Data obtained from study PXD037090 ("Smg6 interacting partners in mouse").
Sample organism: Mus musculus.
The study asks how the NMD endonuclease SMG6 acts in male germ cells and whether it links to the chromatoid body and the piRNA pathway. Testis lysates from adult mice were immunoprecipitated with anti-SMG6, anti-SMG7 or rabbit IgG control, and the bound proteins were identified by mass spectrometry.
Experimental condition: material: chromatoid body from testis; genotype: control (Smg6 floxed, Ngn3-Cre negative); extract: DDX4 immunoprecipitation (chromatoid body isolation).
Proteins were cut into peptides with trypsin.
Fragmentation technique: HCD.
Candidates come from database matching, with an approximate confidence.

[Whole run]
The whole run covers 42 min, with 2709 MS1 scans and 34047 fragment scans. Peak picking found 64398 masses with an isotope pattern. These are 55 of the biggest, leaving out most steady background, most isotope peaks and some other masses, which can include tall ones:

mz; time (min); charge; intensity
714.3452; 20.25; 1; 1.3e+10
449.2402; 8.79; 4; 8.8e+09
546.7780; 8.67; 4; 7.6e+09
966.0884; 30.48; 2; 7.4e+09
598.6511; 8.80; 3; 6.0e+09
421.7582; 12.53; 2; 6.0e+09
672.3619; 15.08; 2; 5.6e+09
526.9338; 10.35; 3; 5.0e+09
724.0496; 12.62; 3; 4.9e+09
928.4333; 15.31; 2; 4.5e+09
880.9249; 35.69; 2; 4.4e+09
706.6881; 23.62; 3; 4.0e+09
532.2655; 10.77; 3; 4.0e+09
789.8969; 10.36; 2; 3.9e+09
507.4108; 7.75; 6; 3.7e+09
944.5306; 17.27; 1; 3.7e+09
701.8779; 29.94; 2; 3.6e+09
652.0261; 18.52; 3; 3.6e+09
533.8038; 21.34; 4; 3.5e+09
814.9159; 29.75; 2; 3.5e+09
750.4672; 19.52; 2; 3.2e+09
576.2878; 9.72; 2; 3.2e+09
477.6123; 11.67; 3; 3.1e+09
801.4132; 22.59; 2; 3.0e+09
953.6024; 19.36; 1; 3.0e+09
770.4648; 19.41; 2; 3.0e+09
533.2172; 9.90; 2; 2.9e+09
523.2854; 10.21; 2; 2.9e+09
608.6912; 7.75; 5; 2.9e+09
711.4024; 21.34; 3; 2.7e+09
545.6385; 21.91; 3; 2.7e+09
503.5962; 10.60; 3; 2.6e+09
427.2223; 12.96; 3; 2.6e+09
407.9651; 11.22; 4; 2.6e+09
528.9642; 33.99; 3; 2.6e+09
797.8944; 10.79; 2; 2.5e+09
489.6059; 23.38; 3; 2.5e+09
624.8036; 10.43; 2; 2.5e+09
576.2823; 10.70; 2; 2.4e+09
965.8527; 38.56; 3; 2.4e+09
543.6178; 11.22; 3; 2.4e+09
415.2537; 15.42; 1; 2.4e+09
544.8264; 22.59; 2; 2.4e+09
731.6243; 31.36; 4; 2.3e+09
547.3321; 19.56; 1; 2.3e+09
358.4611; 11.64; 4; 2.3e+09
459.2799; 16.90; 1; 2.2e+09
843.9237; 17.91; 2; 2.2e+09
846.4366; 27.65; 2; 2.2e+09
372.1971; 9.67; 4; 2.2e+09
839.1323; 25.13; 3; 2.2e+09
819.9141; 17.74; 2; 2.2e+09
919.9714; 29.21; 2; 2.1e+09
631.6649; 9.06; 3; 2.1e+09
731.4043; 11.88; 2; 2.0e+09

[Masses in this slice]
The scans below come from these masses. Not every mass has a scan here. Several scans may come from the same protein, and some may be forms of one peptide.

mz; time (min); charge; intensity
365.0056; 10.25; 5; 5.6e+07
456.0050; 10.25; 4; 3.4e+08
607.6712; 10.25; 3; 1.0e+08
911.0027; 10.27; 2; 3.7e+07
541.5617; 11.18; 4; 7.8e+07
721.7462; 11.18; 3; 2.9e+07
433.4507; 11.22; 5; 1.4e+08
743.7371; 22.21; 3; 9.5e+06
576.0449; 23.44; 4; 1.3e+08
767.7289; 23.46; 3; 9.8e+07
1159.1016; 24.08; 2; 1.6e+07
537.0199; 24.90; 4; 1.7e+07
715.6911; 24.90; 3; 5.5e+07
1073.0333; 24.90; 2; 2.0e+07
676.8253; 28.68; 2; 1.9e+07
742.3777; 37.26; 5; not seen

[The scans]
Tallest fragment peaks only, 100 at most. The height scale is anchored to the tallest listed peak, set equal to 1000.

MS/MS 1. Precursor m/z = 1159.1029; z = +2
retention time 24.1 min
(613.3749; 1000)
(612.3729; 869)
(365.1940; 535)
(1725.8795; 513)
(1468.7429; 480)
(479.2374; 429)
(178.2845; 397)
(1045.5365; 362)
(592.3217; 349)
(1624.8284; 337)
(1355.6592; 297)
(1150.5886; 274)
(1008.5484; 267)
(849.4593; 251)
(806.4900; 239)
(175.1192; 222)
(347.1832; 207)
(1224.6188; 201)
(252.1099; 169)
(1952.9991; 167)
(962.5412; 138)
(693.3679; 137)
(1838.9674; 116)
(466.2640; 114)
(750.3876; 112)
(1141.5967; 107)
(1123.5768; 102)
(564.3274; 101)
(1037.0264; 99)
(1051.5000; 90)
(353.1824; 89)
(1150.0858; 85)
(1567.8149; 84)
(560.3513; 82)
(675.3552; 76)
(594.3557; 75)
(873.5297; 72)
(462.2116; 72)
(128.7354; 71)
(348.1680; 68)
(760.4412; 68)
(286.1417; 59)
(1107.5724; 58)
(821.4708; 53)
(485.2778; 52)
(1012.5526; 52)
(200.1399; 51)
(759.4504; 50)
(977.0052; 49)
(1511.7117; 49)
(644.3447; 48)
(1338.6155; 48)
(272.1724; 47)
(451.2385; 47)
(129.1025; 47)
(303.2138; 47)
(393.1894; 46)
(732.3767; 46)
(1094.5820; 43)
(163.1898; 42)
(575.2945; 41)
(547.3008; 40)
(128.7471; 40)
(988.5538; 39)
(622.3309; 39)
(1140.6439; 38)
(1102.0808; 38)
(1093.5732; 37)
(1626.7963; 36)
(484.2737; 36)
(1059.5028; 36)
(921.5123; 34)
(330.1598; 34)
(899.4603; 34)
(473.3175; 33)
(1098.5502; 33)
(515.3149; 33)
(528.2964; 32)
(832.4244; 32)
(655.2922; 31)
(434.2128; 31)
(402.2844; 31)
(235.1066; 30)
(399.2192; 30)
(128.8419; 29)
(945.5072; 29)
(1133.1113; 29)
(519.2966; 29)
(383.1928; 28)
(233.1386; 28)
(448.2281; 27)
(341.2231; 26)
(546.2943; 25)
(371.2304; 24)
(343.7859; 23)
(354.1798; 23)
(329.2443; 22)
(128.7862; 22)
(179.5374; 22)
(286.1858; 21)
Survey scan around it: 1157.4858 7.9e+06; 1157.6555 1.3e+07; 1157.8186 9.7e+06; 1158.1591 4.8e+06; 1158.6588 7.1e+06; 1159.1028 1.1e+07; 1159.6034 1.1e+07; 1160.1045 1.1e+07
Candidates: {"NLHNITGVLMTDSDFVSAVKR": 0.99}
Source protein: A-kinase anchor protein 4 (Akap4, Q60662)
Identified fragments:
175.1192  y1
200.1399  a2
252.1099  internal HN
286.1858  y2-NH3
303.2138  y2
347.1832  b3-H2O
348.1680  b3-NH3
365.1940  b3
371.2304  internal ITGV
402.2844  y3
451.2385  a4
462.2116  b4-NH3
473.3175  y4
479.2374  b4
547.3008  b10^2
560.3513  y5
564.3274  a5
575.2945  b5-NH3
592.3217  b5
675.3552  b6-H2O
693.3679  b6
732.3767  b7-H2O
750.3876  b7
806.4900  y7
832.4244  b8-NH3
849.4593  b8
921.5123  y8
945.5072  b9-NH3
962.5412  b9
977.0052  y18^2
1008.5484  y9
1037.0264  y19-NH3^2
1045.5365  y19^2
1093.5732  b10
1094.5820  b10 13C
1102.0808  y20^2
1123.5768  y10
1150.0858  parent-H2O^2
1150.5886  parent-NH3^2
1224.6188  y11
1355.6592  y12
1468.7429  y13
1511.7117  b14
1567.8149  y14
1624.8284  y15
1725.8795  y16
1838.9674  y17
1952.9991  y18

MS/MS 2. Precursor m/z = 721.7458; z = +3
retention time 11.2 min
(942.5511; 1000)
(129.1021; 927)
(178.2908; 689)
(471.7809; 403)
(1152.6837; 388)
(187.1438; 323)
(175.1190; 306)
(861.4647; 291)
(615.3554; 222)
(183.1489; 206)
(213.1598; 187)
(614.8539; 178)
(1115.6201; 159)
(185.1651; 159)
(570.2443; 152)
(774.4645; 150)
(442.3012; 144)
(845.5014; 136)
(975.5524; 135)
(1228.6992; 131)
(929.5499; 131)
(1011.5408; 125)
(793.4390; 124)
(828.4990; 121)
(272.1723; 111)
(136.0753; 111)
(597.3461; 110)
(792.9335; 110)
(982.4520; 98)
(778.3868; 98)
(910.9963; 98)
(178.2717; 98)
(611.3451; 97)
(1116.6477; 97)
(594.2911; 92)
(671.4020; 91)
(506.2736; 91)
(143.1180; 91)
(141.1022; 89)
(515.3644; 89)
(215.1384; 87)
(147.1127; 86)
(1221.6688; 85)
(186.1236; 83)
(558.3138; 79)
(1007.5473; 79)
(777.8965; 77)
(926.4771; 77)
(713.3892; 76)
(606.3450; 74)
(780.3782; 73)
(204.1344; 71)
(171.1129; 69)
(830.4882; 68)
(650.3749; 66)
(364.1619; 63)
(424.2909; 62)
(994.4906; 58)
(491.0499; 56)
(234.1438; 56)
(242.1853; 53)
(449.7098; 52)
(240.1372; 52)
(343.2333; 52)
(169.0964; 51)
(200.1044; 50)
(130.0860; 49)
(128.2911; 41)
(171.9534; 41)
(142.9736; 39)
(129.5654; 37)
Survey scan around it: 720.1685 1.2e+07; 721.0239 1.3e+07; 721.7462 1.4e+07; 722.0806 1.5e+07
Candidates: {"TLKVHSC(cam)GKPIPAC(cam)VVLKR": 0.99}
Source protein: A-kinase anchor protein 4 (Akap4, Q60662)
Identified fragments:
175.1190  y1
187.1438  a2
215.1384  b2
343.2333  b3
424.2909  b4-H2O
442.3012  b4
471.7809  y8^2
506.2736  b9^2
515.3644  y4
611.3451  b11^2
774.4645  y6
792.9335  y14^2
793.4390  y14^2 13C
845.5014  y7
861.4647  y15^2
910.9963  y16^2
942.5511  y8
1011.5408  b9
1152.6837  y10
1221.6688  b11

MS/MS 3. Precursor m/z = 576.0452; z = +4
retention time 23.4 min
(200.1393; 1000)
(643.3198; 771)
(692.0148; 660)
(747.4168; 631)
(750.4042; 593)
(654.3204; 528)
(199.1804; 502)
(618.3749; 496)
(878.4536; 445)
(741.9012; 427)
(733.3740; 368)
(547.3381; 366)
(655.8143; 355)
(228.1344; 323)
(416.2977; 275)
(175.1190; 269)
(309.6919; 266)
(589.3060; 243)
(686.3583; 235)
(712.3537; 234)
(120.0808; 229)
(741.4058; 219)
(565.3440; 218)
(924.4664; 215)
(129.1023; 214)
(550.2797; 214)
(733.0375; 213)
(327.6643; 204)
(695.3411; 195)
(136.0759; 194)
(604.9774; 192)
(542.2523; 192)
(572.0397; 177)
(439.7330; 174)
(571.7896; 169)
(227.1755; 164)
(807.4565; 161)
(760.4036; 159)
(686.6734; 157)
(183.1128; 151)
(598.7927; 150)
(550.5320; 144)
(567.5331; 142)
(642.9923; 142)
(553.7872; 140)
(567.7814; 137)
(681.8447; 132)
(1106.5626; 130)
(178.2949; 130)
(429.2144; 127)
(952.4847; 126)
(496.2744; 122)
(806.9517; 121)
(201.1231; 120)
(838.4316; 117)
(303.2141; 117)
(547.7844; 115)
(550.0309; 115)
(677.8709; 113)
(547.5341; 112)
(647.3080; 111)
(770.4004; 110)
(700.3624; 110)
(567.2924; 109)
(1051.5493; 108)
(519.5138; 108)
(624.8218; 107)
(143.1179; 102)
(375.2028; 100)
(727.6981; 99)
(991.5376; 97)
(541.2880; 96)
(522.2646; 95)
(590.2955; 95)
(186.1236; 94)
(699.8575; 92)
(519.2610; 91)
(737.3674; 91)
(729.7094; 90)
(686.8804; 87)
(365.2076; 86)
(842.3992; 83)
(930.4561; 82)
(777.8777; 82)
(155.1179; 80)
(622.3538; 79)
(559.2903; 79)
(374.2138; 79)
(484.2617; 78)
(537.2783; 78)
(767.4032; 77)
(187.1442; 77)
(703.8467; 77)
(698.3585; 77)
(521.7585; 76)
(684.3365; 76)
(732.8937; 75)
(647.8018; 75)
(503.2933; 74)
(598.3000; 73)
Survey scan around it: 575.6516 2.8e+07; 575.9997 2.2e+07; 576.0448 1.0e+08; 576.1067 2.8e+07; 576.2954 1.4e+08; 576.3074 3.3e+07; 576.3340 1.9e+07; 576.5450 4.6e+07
Candidates: {"NLFNHGKQNAADIMEAMLKR": 0.99}
Source protein: A-kinase anchor protein 4 (Akap4, Q60662)
Identified fragments:
120.0808  F immonium
175.1190  y1
186.1236  internal GK
200.1393  a2
228.1344  b2
303.2141  y2
309.6919  y5^2
365.2076  y6-H2O^2
374.2138  y6^2
375.2028  b3
416.2977  y3
439.7330  y7^2
496.2744  y8^2
519.2610  y18^4
519.5138  y18^4 13C
547.3381  y4
547.5341  y19^4
547.7844  y19^4 13C
553.7872  y9^2
559.2903  y15^3
571.7896  parent-NH3^4
572.0397  parent-NH3^4 13C
589.3060  y10^2
598.3000  b11^2
604.9774  y16^3
618.3749  y5
624.8218  y11^2
642.9923  y17^3
647.3080  b12-NH3^2
655.8143  b12^2
681.8447  y12^2
692.0148  y18^3
703.8467  b13-NH3^2
712.3537  b13^2
729.7094  y19^3
737.3674  y13-NH3^2
747.4168  y6
777.8777  b14^2
838.4316  y15^2
842.3992  b15^2
878.4536  y7
991.5376  y8
1106.5626  y9

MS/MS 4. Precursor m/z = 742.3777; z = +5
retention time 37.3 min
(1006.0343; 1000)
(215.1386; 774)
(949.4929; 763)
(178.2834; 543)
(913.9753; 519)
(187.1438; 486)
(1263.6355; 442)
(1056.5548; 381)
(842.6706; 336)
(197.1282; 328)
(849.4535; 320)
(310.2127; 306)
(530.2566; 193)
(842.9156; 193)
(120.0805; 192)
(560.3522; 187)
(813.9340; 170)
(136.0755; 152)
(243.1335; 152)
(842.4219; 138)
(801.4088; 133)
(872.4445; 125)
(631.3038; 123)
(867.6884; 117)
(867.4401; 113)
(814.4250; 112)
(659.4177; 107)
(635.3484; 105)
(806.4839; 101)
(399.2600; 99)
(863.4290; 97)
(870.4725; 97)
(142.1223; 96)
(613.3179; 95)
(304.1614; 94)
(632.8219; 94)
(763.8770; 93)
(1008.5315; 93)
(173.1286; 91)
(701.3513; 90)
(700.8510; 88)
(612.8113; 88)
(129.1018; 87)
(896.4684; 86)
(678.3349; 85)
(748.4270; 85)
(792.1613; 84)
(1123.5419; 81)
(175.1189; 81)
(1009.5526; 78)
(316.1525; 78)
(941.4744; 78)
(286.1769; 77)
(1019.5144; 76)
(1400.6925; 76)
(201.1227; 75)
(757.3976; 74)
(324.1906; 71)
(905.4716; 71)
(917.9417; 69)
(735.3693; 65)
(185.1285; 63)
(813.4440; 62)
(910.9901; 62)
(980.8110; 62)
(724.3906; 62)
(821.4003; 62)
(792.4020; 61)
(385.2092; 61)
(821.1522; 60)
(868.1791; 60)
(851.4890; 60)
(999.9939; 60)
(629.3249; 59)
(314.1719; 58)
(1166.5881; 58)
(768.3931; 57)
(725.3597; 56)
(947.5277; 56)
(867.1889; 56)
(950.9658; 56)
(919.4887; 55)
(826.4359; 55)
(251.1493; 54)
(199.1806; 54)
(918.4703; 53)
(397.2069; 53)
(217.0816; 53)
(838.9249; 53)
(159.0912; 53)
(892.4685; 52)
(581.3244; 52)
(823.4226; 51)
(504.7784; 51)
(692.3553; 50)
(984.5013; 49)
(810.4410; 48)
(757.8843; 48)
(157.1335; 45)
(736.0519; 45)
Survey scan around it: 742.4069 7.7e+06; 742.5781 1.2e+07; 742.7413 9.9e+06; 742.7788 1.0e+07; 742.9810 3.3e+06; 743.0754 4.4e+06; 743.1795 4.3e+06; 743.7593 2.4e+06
Compared with scan 1, the neutral mass is about 1390.66 Da heavier. Recurring here: scan 1's y1, y5, y7 and y9.
Candidates: {"EIVSDLIDSC(cam)MKNLHNITGVLMTDSDFVSAVKR": 0.90}
Source protein: A-kinase anchor protein 4 (Akap4, Q60662)
Identified fragments:
120.0805  F immonium
175.1189  y1
215.1386  a2
243.1335  b2
324.1906  b3-H2O
504.7784  y9^2
560.3522  y5
612.8113  y11^2
613.3179  y11^2 13C
659.4177  y6
678.3349  y12^2
806.4839  y7
863.4290  y16^2
867.4401  b8-H2O
910.9901  y17-H2O^2
1008.5315  y9

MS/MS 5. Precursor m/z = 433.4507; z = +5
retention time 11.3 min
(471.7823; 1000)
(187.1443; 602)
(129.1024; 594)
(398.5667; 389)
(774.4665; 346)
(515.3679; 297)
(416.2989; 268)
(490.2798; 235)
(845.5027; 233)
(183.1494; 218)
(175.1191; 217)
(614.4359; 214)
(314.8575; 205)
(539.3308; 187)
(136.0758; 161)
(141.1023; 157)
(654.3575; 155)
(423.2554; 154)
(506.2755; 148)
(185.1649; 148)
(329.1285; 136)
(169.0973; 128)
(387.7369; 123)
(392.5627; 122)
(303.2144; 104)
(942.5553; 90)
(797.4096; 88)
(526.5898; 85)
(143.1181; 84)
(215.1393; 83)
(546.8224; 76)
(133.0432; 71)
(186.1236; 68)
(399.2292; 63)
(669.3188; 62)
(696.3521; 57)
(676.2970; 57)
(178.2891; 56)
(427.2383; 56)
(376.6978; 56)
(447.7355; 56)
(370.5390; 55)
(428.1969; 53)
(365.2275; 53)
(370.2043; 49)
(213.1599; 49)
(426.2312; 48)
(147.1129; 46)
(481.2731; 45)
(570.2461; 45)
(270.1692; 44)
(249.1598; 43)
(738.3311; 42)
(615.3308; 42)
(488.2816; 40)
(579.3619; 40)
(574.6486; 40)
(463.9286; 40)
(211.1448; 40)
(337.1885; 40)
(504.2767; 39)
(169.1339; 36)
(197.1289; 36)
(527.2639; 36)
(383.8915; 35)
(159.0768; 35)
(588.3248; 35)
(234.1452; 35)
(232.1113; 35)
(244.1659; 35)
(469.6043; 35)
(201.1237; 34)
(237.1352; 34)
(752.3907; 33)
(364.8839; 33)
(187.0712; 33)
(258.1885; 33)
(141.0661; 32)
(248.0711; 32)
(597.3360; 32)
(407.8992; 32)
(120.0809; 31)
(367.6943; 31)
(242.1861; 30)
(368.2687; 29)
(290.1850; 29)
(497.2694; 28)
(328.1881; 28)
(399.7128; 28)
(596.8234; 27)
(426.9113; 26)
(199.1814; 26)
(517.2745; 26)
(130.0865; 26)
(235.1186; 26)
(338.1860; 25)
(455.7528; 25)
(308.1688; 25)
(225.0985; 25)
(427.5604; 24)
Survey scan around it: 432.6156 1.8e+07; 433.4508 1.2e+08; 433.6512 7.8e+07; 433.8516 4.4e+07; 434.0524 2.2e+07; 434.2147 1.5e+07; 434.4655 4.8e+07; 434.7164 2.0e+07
The same neutral mass as scan 2, at another charge and at about the same time. Shared peaks include that scan's b2, b9^2, y1, y4, y6, y7, y8 and y8^2.
Candidates: {"TLKVHSC(cam)GKPIPAC(cam)VVLKR": 0.99}
Source protein: A-kinase anchor protein 4 (Akap4, Q60662)
Identified fragments:
133.0432  C(cam) immonium
141.1023  internal PA-CO
169.0973  internal PA
175.1191  y1
183.1494  internal PI-CO
185.1649  internal VL-CO
186.1236  internal GK
187.1443  a2
197.1289  b2-H2O
211.1448  internal PI
213.1599  internal VL
215.1393  b2
225.0985  internal HS
237.1352  internal VH
242.1861  internal LK
248.0711  internal SC(cam)
258.1885  y4^2
290.1850  b5^2
303.2144  y2
314.8575  y8^3
329.1285  internal PAC(cam)
365.2275  internal KVH
370.2043  b10^3
370.5390  b10^3 13C
387.7369  y6^2
407.8992  b11^3
416.2989  y3
423.2554  y7^2
428.1969  internal PAC(cam)V
463.9286  b13^3
471.7823  y8^2
497.2694  b9-H2O^2
506.2755  b9^2
515.3679  y4
517.2745  b14^3
527.2639  internal PAC(cam)VV
574.6486  y15^3
579.3619  b5
614.4359  y5
774.4665  y6
845.5027  y7
942.5553  y8

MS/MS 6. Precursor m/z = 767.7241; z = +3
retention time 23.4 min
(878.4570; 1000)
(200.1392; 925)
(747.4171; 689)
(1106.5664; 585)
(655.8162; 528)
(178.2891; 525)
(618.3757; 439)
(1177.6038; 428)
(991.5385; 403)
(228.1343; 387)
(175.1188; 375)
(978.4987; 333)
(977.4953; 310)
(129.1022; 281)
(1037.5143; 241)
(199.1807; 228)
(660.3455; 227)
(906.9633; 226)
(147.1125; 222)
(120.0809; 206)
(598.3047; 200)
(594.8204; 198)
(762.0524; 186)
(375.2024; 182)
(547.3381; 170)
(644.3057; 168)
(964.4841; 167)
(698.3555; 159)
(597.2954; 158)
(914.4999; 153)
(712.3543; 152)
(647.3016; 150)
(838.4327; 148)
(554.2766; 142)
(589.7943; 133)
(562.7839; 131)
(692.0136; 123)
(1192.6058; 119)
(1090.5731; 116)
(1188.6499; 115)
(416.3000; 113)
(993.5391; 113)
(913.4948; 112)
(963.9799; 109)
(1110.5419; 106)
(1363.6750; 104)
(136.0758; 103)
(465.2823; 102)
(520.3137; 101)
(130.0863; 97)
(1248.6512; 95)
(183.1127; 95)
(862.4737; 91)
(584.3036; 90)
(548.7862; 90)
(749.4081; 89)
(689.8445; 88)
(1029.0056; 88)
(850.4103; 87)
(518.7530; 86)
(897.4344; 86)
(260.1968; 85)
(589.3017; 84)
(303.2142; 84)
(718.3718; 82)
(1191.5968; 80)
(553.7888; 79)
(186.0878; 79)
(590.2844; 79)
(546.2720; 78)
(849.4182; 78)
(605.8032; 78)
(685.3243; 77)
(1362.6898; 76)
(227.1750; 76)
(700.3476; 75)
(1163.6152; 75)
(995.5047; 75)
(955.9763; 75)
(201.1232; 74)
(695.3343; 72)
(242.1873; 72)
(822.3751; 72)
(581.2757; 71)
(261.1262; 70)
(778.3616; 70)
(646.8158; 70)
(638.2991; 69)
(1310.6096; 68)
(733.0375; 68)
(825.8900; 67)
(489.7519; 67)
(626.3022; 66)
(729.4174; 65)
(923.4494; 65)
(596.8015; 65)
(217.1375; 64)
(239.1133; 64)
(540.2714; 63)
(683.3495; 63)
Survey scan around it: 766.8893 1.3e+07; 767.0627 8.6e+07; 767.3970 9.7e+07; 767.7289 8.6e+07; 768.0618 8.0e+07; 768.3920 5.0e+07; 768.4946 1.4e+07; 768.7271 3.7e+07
Same neutral mass as scan 3, at another charge and at about the same time. Recurring here: scan 3's y6, y7, y8, y9, y9^2, y10^2, y15^2 and y18^3.
Candidates: {"NLFNHGKQNAADIMEAMLKR": 0.99}
Source protein: A-kinase anchor protein 4 (Akap4, Q60662)
Identified fragments:
120.0809  F immonium
175.1188  y1
186.0878  internal NA
200.1392  a2
228.1343  b2
242.1873  internal LK
303.2142  y2
375.2024  b3
416.3000  y3
518.7530  b9-NH3^2
547.3381  y4
553.7888  y9^2
554.2766  b10-NH3^2
562.7839  b10^2
589.3017  y10^2
589.7943  b11-NH3^2
598.3047  b11^2
618.3757  y5
626.3022  b5
646.8158  b12-H2O^2
647.3016  b12-NH3^2
655.8162  b12^2
692.0136  y18^3
712.3543  b13^2
747.4171  y6
762.0524  parent-NH3^3
838.4327  y15^2
878.4570  y7
906.9633  y16^2
963.9799  y17^2
964.4841  y17^2 13C
991.5385  y8
1029.0056  y18-NH3^2
1037.5143  y18^2
1106.5664  y9
1177.6038  y10
1248.6512  y11
1310.6096  b12
1362.6898  y12
Probably mixed in: IITHPNFNGNTLDNDIM(ox)LIK, 3+, precursor 767.06. Ions: y1 147.1125, b2 227.1750, y2 260.1968, b4 465.2823, y4 520.3137, y7 862.4737, y8 977.4953, y9 1090.5731

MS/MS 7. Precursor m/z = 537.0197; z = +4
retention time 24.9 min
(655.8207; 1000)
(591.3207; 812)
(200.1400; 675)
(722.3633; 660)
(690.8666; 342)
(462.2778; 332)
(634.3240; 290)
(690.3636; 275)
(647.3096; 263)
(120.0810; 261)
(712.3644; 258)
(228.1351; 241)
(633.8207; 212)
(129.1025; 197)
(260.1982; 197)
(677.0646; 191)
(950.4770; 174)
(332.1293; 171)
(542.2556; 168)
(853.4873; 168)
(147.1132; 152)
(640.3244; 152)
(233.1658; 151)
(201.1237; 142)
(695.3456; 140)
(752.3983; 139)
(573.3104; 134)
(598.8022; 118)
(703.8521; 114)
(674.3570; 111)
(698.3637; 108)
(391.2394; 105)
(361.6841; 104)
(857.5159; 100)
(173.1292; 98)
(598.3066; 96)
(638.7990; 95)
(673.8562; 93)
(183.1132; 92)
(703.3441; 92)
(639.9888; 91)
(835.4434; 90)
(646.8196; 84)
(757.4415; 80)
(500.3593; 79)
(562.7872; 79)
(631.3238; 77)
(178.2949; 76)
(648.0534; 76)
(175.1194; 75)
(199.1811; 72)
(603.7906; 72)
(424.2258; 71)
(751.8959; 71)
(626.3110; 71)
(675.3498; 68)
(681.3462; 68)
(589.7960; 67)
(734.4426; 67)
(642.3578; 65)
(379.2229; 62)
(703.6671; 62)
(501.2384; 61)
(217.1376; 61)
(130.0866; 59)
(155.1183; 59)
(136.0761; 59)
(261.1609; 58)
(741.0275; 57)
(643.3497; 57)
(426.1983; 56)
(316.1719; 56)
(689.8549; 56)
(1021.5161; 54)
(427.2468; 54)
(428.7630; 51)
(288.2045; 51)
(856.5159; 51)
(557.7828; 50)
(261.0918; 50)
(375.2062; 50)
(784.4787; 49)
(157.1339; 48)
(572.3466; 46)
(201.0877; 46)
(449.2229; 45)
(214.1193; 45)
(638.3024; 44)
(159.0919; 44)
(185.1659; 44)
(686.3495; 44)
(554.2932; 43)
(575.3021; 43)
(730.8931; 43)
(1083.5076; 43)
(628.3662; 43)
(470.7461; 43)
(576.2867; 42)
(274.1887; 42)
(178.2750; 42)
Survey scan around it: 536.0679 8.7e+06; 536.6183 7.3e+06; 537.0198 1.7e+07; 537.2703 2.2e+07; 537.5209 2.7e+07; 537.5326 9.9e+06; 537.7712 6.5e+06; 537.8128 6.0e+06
Relative to scan 6, the neutral mass is about 156.10 Da lighter. Shared peaks include scan 6's b2, b3, b5, b10^2, b11^2, b12^2 and b13^2. Moved by the same mass: that scan's y2 to 147.1132 (y1 here), y3 to 260.1982 (y2 here), y4 to 391.2394 (y3 here), y5 to 462.2778 (y4 here), y6 to 591.3207 (y5 here).
Candidates: {"NLFNHGKQNAADIMEAMLK": 0.99}
Source protein: A-kinase anchor protein 4 (Akap4, Q60662)
Identified fragments:
120.0810  F immonium
129.1025  y1-H2O
130.0866  y1-NH3
147.1132  y1
200.1400  a2
201.0877  internal EA
228.1351  b2
233.1658  internal LF-CO
260.1982  y2
261.0918  internal ME
261.1609  internal LF
316.1719  internal AML
332.1293  internal MEA
361.6841  y6^2
375.2062  b3
391.2394  y3
462.2778  y4
562.7872  b10^2
573.3104  y5-H2O
589.7960  b11-NH3^2
591.3207  y5
598.3066  b11^2
626.3110  b5
639.9888  y17^3
640.3244  y17^3 13C
646.8196  b12-H2O^2
647.3096  b12-NH3^2
655.8207  b12^2
703.8521  b13-NH3^2
712.3644  b13^2
722.3633  y6
835.4434  y7
950.4770  y8
1021.5161  y9

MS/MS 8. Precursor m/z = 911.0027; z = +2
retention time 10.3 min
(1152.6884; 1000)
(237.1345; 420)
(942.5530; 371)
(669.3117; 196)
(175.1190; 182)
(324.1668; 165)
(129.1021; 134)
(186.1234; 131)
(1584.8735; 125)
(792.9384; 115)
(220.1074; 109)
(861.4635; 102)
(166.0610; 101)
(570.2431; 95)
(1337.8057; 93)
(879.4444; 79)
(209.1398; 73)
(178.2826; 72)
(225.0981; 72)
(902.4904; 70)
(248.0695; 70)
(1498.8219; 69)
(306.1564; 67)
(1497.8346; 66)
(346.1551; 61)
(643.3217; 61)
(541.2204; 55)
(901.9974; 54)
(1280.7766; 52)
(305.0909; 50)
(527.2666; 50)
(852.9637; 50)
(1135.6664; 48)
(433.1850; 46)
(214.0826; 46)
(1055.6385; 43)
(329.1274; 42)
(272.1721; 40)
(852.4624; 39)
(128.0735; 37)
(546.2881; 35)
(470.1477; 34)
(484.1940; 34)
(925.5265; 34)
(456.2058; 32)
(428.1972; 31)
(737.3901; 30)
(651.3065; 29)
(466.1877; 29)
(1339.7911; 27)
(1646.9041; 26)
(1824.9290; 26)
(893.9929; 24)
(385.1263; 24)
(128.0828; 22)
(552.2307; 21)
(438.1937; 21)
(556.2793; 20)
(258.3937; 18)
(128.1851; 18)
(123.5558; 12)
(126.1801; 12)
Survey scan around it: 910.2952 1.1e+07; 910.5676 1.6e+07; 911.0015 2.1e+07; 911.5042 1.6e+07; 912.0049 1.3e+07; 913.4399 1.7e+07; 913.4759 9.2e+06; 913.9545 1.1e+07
Compared with scan 2, this peptide measures about 342.22 Da lighter. Shared peaks include scan 2's y1, y8, y10, y14^2 and y15^2. Shifted by that mass: scan 2's b9 to 669.3117 (b6 here), b11 to 879.4444 (b8 here).
Candidates: {"VHSC(cam)GKPIPAC(cam)VVLKR": 0.99}
Source protein: A-kinase anchor protein 4 (Akap4, Q60662)
Identified fragments:
175.1190  y1
186.1234  internal GK
209.1398  a2
225.0981  internal HS
237.1345  b2
248.0695  internal SC(cam)
305.0909  internal SC(cam)G
306.1564  b3-H2O
324.1668  b3
329.1274  internal PAC(cam)
346.1551  internal C(cam)GK
385.1263  internal HSC(cam)
428.1972  internal PAC(cam)V
433.1850  internal SC(cam)GK
466.1877  b4-H2O
484.1940  b4
527.2666  internal PAC(cam)VV
541.2204  b5
651.3065  b6-H2O
669.3117  b6
792.9384  y14^2
852.4624  y15-H2O^2
852.9637  y15-NH3^2
861.4635  y15^2
879.4444  b8
901.9974  parent-H2O^2
902.4904  parent-NH3^2
925.5265  y8-NH3
942.5530  y8
1055.6385  y9
1135.6664  y10-NH3
1152.6884  y10
1280.7766  y11
1337.8057  y12
1497.8346  y13
1584.8735  y14
1646.9041  b15

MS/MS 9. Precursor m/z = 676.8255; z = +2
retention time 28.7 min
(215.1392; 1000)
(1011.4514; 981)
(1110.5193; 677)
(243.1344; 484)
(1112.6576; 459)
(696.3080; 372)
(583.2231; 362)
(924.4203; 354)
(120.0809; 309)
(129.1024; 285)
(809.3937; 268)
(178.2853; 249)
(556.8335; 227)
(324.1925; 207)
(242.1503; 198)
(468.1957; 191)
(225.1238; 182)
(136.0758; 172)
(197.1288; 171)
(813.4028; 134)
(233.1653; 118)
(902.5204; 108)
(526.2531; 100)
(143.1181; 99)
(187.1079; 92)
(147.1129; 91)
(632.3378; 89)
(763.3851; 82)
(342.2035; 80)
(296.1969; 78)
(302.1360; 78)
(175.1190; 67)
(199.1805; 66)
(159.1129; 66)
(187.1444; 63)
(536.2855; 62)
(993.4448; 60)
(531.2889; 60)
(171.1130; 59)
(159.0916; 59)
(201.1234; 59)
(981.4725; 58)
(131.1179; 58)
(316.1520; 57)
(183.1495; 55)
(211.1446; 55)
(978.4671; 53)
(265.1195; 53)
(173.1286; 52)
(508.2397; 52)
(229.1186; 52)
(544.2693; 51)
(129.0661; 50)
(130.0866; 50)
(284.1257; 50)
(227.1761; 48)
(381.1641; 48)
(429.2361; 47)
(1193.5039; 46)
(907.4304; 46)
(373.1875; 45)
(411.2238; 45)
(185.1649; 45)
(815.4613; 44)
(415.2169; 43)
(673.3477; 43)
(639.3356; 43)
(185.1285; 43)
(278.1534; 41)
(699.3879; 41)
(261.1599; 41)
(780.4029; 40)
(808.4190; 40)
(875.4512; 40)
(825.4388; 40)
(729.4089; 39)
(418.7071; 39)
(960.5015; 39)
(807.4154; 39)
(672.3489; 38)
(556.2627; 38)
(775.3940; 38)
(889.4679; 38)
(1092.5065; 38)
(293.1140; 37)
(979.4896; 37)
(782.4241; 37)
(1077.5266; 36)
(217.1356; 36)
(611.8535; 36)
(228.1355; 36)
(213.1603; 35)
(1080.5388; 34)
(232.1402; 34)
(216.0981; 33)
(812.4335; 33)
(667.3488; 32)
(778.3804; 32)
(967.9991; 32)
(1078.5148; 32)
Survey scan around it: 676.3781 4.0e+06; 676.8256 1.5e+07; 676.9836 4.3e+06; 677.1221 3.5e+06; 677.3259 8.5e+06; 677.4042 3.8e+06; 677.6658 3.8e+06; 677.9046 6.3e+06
Candidates: {"EIVSDLIDSCMK": 0.99}
Source protein: A-kinase anchor protein 4 (Akap4, Q60662)
Identified fragments:
129.1024  y1-H2O
130.0866  y1-NH3
147.1129  y1
159.1129  internal VS-CO
185.1649  internal IV-CO
187.1079  internal VS
199.1805  internal LI-CO
201.1234  internal DL-CO
213.1603  internal IV
215.1392  a2
225.1238  b2-H2O
227.1761  internal LI
229.1186  internal DL
243.1344  b2
278.1534  y2
284.1257  internal VSD-H2O
302.1360  internal VSD
316.1520  internal SDL
324.1925  b3-H2O
342.2035  b3
381.1641  y3
411.2238  b4-H2O
415.2169  internal IVSD
429.2361  b4
468.1957  y4
526.2531  b5-H2O
583.2231  y5
639.3356  b6-H2O
696.3080  y6
809.3937  y7
924.4203  y8
993.4448  y9-H2O
1011.4514  y9
1092.5065  y10-H2O
1110.5193  y10

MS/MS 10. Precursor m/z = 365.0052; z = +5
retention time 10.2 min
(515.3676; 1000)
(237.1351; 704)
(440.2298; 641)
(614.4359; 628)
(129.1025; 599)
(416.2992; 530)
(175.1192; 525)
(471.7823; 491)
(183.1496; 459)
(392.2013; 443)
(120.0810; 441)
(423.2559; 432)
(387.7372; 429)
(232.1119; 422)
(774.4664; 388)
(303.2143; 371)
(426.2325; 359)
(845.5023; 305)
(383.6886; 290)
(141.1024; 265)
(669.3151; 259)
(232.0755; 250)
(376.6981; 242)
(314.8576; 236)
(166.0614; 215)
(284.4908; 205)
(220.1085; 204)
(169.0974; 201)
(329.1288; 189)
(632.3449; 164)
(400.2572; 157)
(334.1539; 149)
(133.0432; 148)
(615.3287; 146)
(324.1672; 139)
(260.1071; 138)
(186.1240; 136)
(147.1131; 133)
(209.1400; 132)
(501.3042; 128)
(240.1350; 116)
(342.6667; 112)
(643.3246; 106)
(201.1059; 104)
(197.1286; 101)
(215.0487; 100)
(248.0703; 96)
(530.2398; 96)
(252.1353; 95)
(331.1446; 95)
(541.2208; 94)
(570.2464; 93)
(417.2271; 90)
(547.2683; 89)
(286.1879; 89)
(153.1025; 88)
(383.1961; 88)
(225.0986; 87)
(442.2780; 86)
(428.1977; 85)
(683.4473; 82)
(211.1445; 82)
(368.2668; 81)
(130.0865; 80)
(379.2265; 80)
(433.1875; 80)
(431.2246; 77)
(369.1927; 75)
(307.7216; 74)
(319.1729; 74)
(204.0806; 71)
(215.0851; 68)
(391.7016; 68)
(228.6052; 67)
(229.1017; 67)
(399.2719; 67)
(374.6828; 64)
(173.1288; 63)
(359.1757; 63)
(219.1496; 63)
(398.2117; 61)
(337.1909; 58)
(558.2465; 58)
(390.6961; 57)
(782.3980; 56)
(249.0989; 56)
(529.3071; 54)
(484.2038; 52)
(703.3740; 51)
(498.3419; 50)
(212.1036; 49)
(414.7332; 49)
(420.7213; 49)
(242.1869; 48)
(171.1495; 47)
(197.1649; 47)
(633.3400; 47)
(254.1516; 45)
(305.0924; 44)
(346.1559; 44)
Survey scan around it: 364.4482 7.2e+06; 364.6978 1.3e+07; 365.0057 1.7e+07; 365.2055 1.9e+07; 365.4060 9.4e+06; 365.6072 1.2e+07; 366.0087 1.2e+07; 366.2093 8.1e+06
The same neutral mass as scan 8, in a different charge state and at about the same time. Recurring here: scan 8's b2, b3, b5, b6 and y1.
Candidates: {"VHSC(cam)GKPIPAC(cam)VVLKR": 0.99}
Source protein: A-kinase anchor protein 4 (Akap4, Q60662)
Identified fragments:
133.0432  C(cam) immonium
141.1024  internal PA-CO
169.0974  internal PA
175.1192  y1
183.1496  internal PI-CO
186.1240  internal GK
204.0806  internal AC(cam)-CO
209.1400  a2
211.1445  internal PI
225.0986  internal HS
232.0755  internal AC(cam)
232.1119  internal C(cam)V-CO
237.1351  b2
242.1869  internal LK
248.0703  internal SC(cam)
260.1071  internal C(cam)V
286.1879  y2-NH3
303.2143  y2
305.0924  internal SC(cam)G
307.7216  y5^2
314.8576  y8^3
324.1672  b3
329.1288  internal PAC(cam)
331.1446  internal AC(cam)V
346.1559  internal C(cam)GK
359.1757  internal C(cam)VV
374.6828  b7-H2O^2
379.2265  y6-NH3^2
383.6886  b7^2
387.7372  y6^2
399.2719  y3-NH3
416.2992  y3
423.2559  y7^2
428.1977  internal PAC(cam)V
431.2246  b8-H2O^2
433.1875  internal SC(cam)GK
440.2298  b8^2
471.7823  y8^2
498.3419  y4-NH3
515.3676  y4
541.2208  b5
614.4359  y5
669.3151  b6
774.4664  y6
845.5023  y7

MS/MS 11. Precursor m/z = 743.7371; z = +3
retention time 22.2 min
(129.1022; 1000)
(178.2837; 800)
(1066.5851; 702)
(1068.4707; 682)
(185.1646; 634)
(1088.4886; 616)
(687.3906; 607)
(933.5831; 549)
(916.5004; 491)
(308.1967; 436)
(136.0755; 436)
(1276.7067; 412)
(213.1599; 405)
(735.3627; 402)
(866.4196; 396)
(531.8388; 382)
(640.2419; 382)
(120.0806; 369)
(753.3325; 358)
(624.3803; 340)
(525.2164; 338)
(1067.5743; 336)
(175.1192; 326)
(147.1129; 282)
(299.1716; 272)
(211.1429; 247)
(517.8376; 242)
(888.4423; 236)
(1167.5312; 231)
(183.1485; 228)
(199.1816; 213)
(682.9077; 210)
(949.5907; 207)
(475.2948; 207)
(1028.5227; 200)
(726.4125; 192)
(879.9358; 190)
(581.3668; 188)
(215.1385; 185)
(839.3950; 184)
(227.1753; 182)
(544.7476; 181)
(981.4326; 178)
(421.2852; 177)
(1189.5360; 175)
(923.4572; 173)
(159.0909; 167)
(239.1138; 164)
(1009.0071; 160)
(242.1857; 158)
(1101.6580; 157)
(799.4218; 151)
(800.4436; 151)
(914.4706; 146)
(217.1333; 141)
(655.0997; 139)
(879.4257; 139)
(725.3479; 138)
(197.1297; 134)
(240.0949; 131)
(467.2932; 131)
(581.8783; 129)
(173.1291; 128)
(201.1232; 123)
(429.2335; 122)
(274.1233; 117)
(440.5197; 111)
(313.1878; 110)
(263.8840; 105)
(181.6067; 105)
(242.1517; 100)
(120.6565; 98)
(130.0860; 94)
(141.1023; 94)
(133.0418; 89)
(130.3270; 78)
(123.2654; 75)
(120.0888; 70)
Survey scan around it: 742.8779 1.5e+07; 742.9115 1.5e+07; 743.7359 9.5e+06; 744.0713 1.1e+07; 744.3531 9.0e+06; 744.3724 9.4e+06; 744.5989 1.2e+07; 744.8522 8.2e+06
Candidates: {"VLLKHTKEIVSDLIDSC(cam)MK": 0.99}
Source protein: A-kinase anchor protein 4 (Akap4, Q60662)
Identified fragments:
129.1022  y1-H2O
130.0860  y1-NH3
133.0418  C(cam) immonium
147.1129  y1
185.1646  a2
213.1599  b2
429.2335  internal EIVS
475.2948  b8^2
525.2164  y4
531.8388  b9^2
581.3668  b10^2
640.2419  y5
753.3325  y6
866.4196  y7
879.4257  y15-H2O^2
879.9358  y15-NH3^2
888.4423  y15^2
949.5907  b8
981.4326  y8
1009.0071  y17^2
1068.4707  y9
1167.5312  y10

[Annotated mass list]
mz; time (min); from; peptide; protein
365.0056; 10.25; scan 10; VHSC(cam)GKPIPAC(cam)VVLKR; Akap4
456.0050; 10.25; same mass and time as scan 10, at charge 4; VHSC(cam)GKPIPAC(cam)VVLKR; Akap4
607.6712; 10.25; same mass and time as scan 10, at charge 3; VHSC(cam)GKPIPAC(cam)VVLKR; Akap4
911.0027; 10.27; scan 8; VHSC(cam)GKPIPAC(cam)VVLKR; Akap4
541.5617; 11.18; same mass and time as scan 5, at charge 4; TLKVHSC(cam)GKPIPAC(cam)VVLKR; Akap4
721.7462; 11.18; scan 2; TLKVHSC(cam)GKPIPAC(cam)VVLKR; Akap4
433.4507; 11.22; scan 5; TLKVHSC(cam)GKPIPAC(cam)VVLKR; Akap4
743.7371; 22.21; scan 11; VLLKHTKEIVSDLIDSC(cam)MK; Akap4
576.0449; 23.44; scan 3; NLFNHGKQNAADIMEAMLKR; Akap4
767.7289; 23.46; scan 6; NLFNHGKQNAADIMEAMLKR; Akap4
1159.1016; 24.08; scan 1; NLHNITGVLMTDSDFVSAVKR; Akap4
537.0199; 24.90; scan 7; NLFNHGKQNAADIMEAMLK; Akap4
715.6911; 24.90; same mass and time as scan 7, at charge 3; NLFNHGKQNAADIMEAMLK; Akap4
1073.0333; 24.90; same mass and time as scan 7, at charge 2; NLFNHGKQNAADIMEAMLK; Akap4
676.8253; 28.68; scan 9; EIVSDLIDSCMK; Akap4
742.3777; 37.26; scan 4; EIVSDLIDSC(cam)MKNLHNITGVLMTDSDFVSAVKR; Akap4

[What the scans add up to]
- Scans 1, 2, 3, 4, 5, 6, 7, 8, 9, 10 and 11: 8 peptides of A-kinase anchor protein 4 (Akap4, Q60662). These scans cover residues 350-428 of its 849 residues.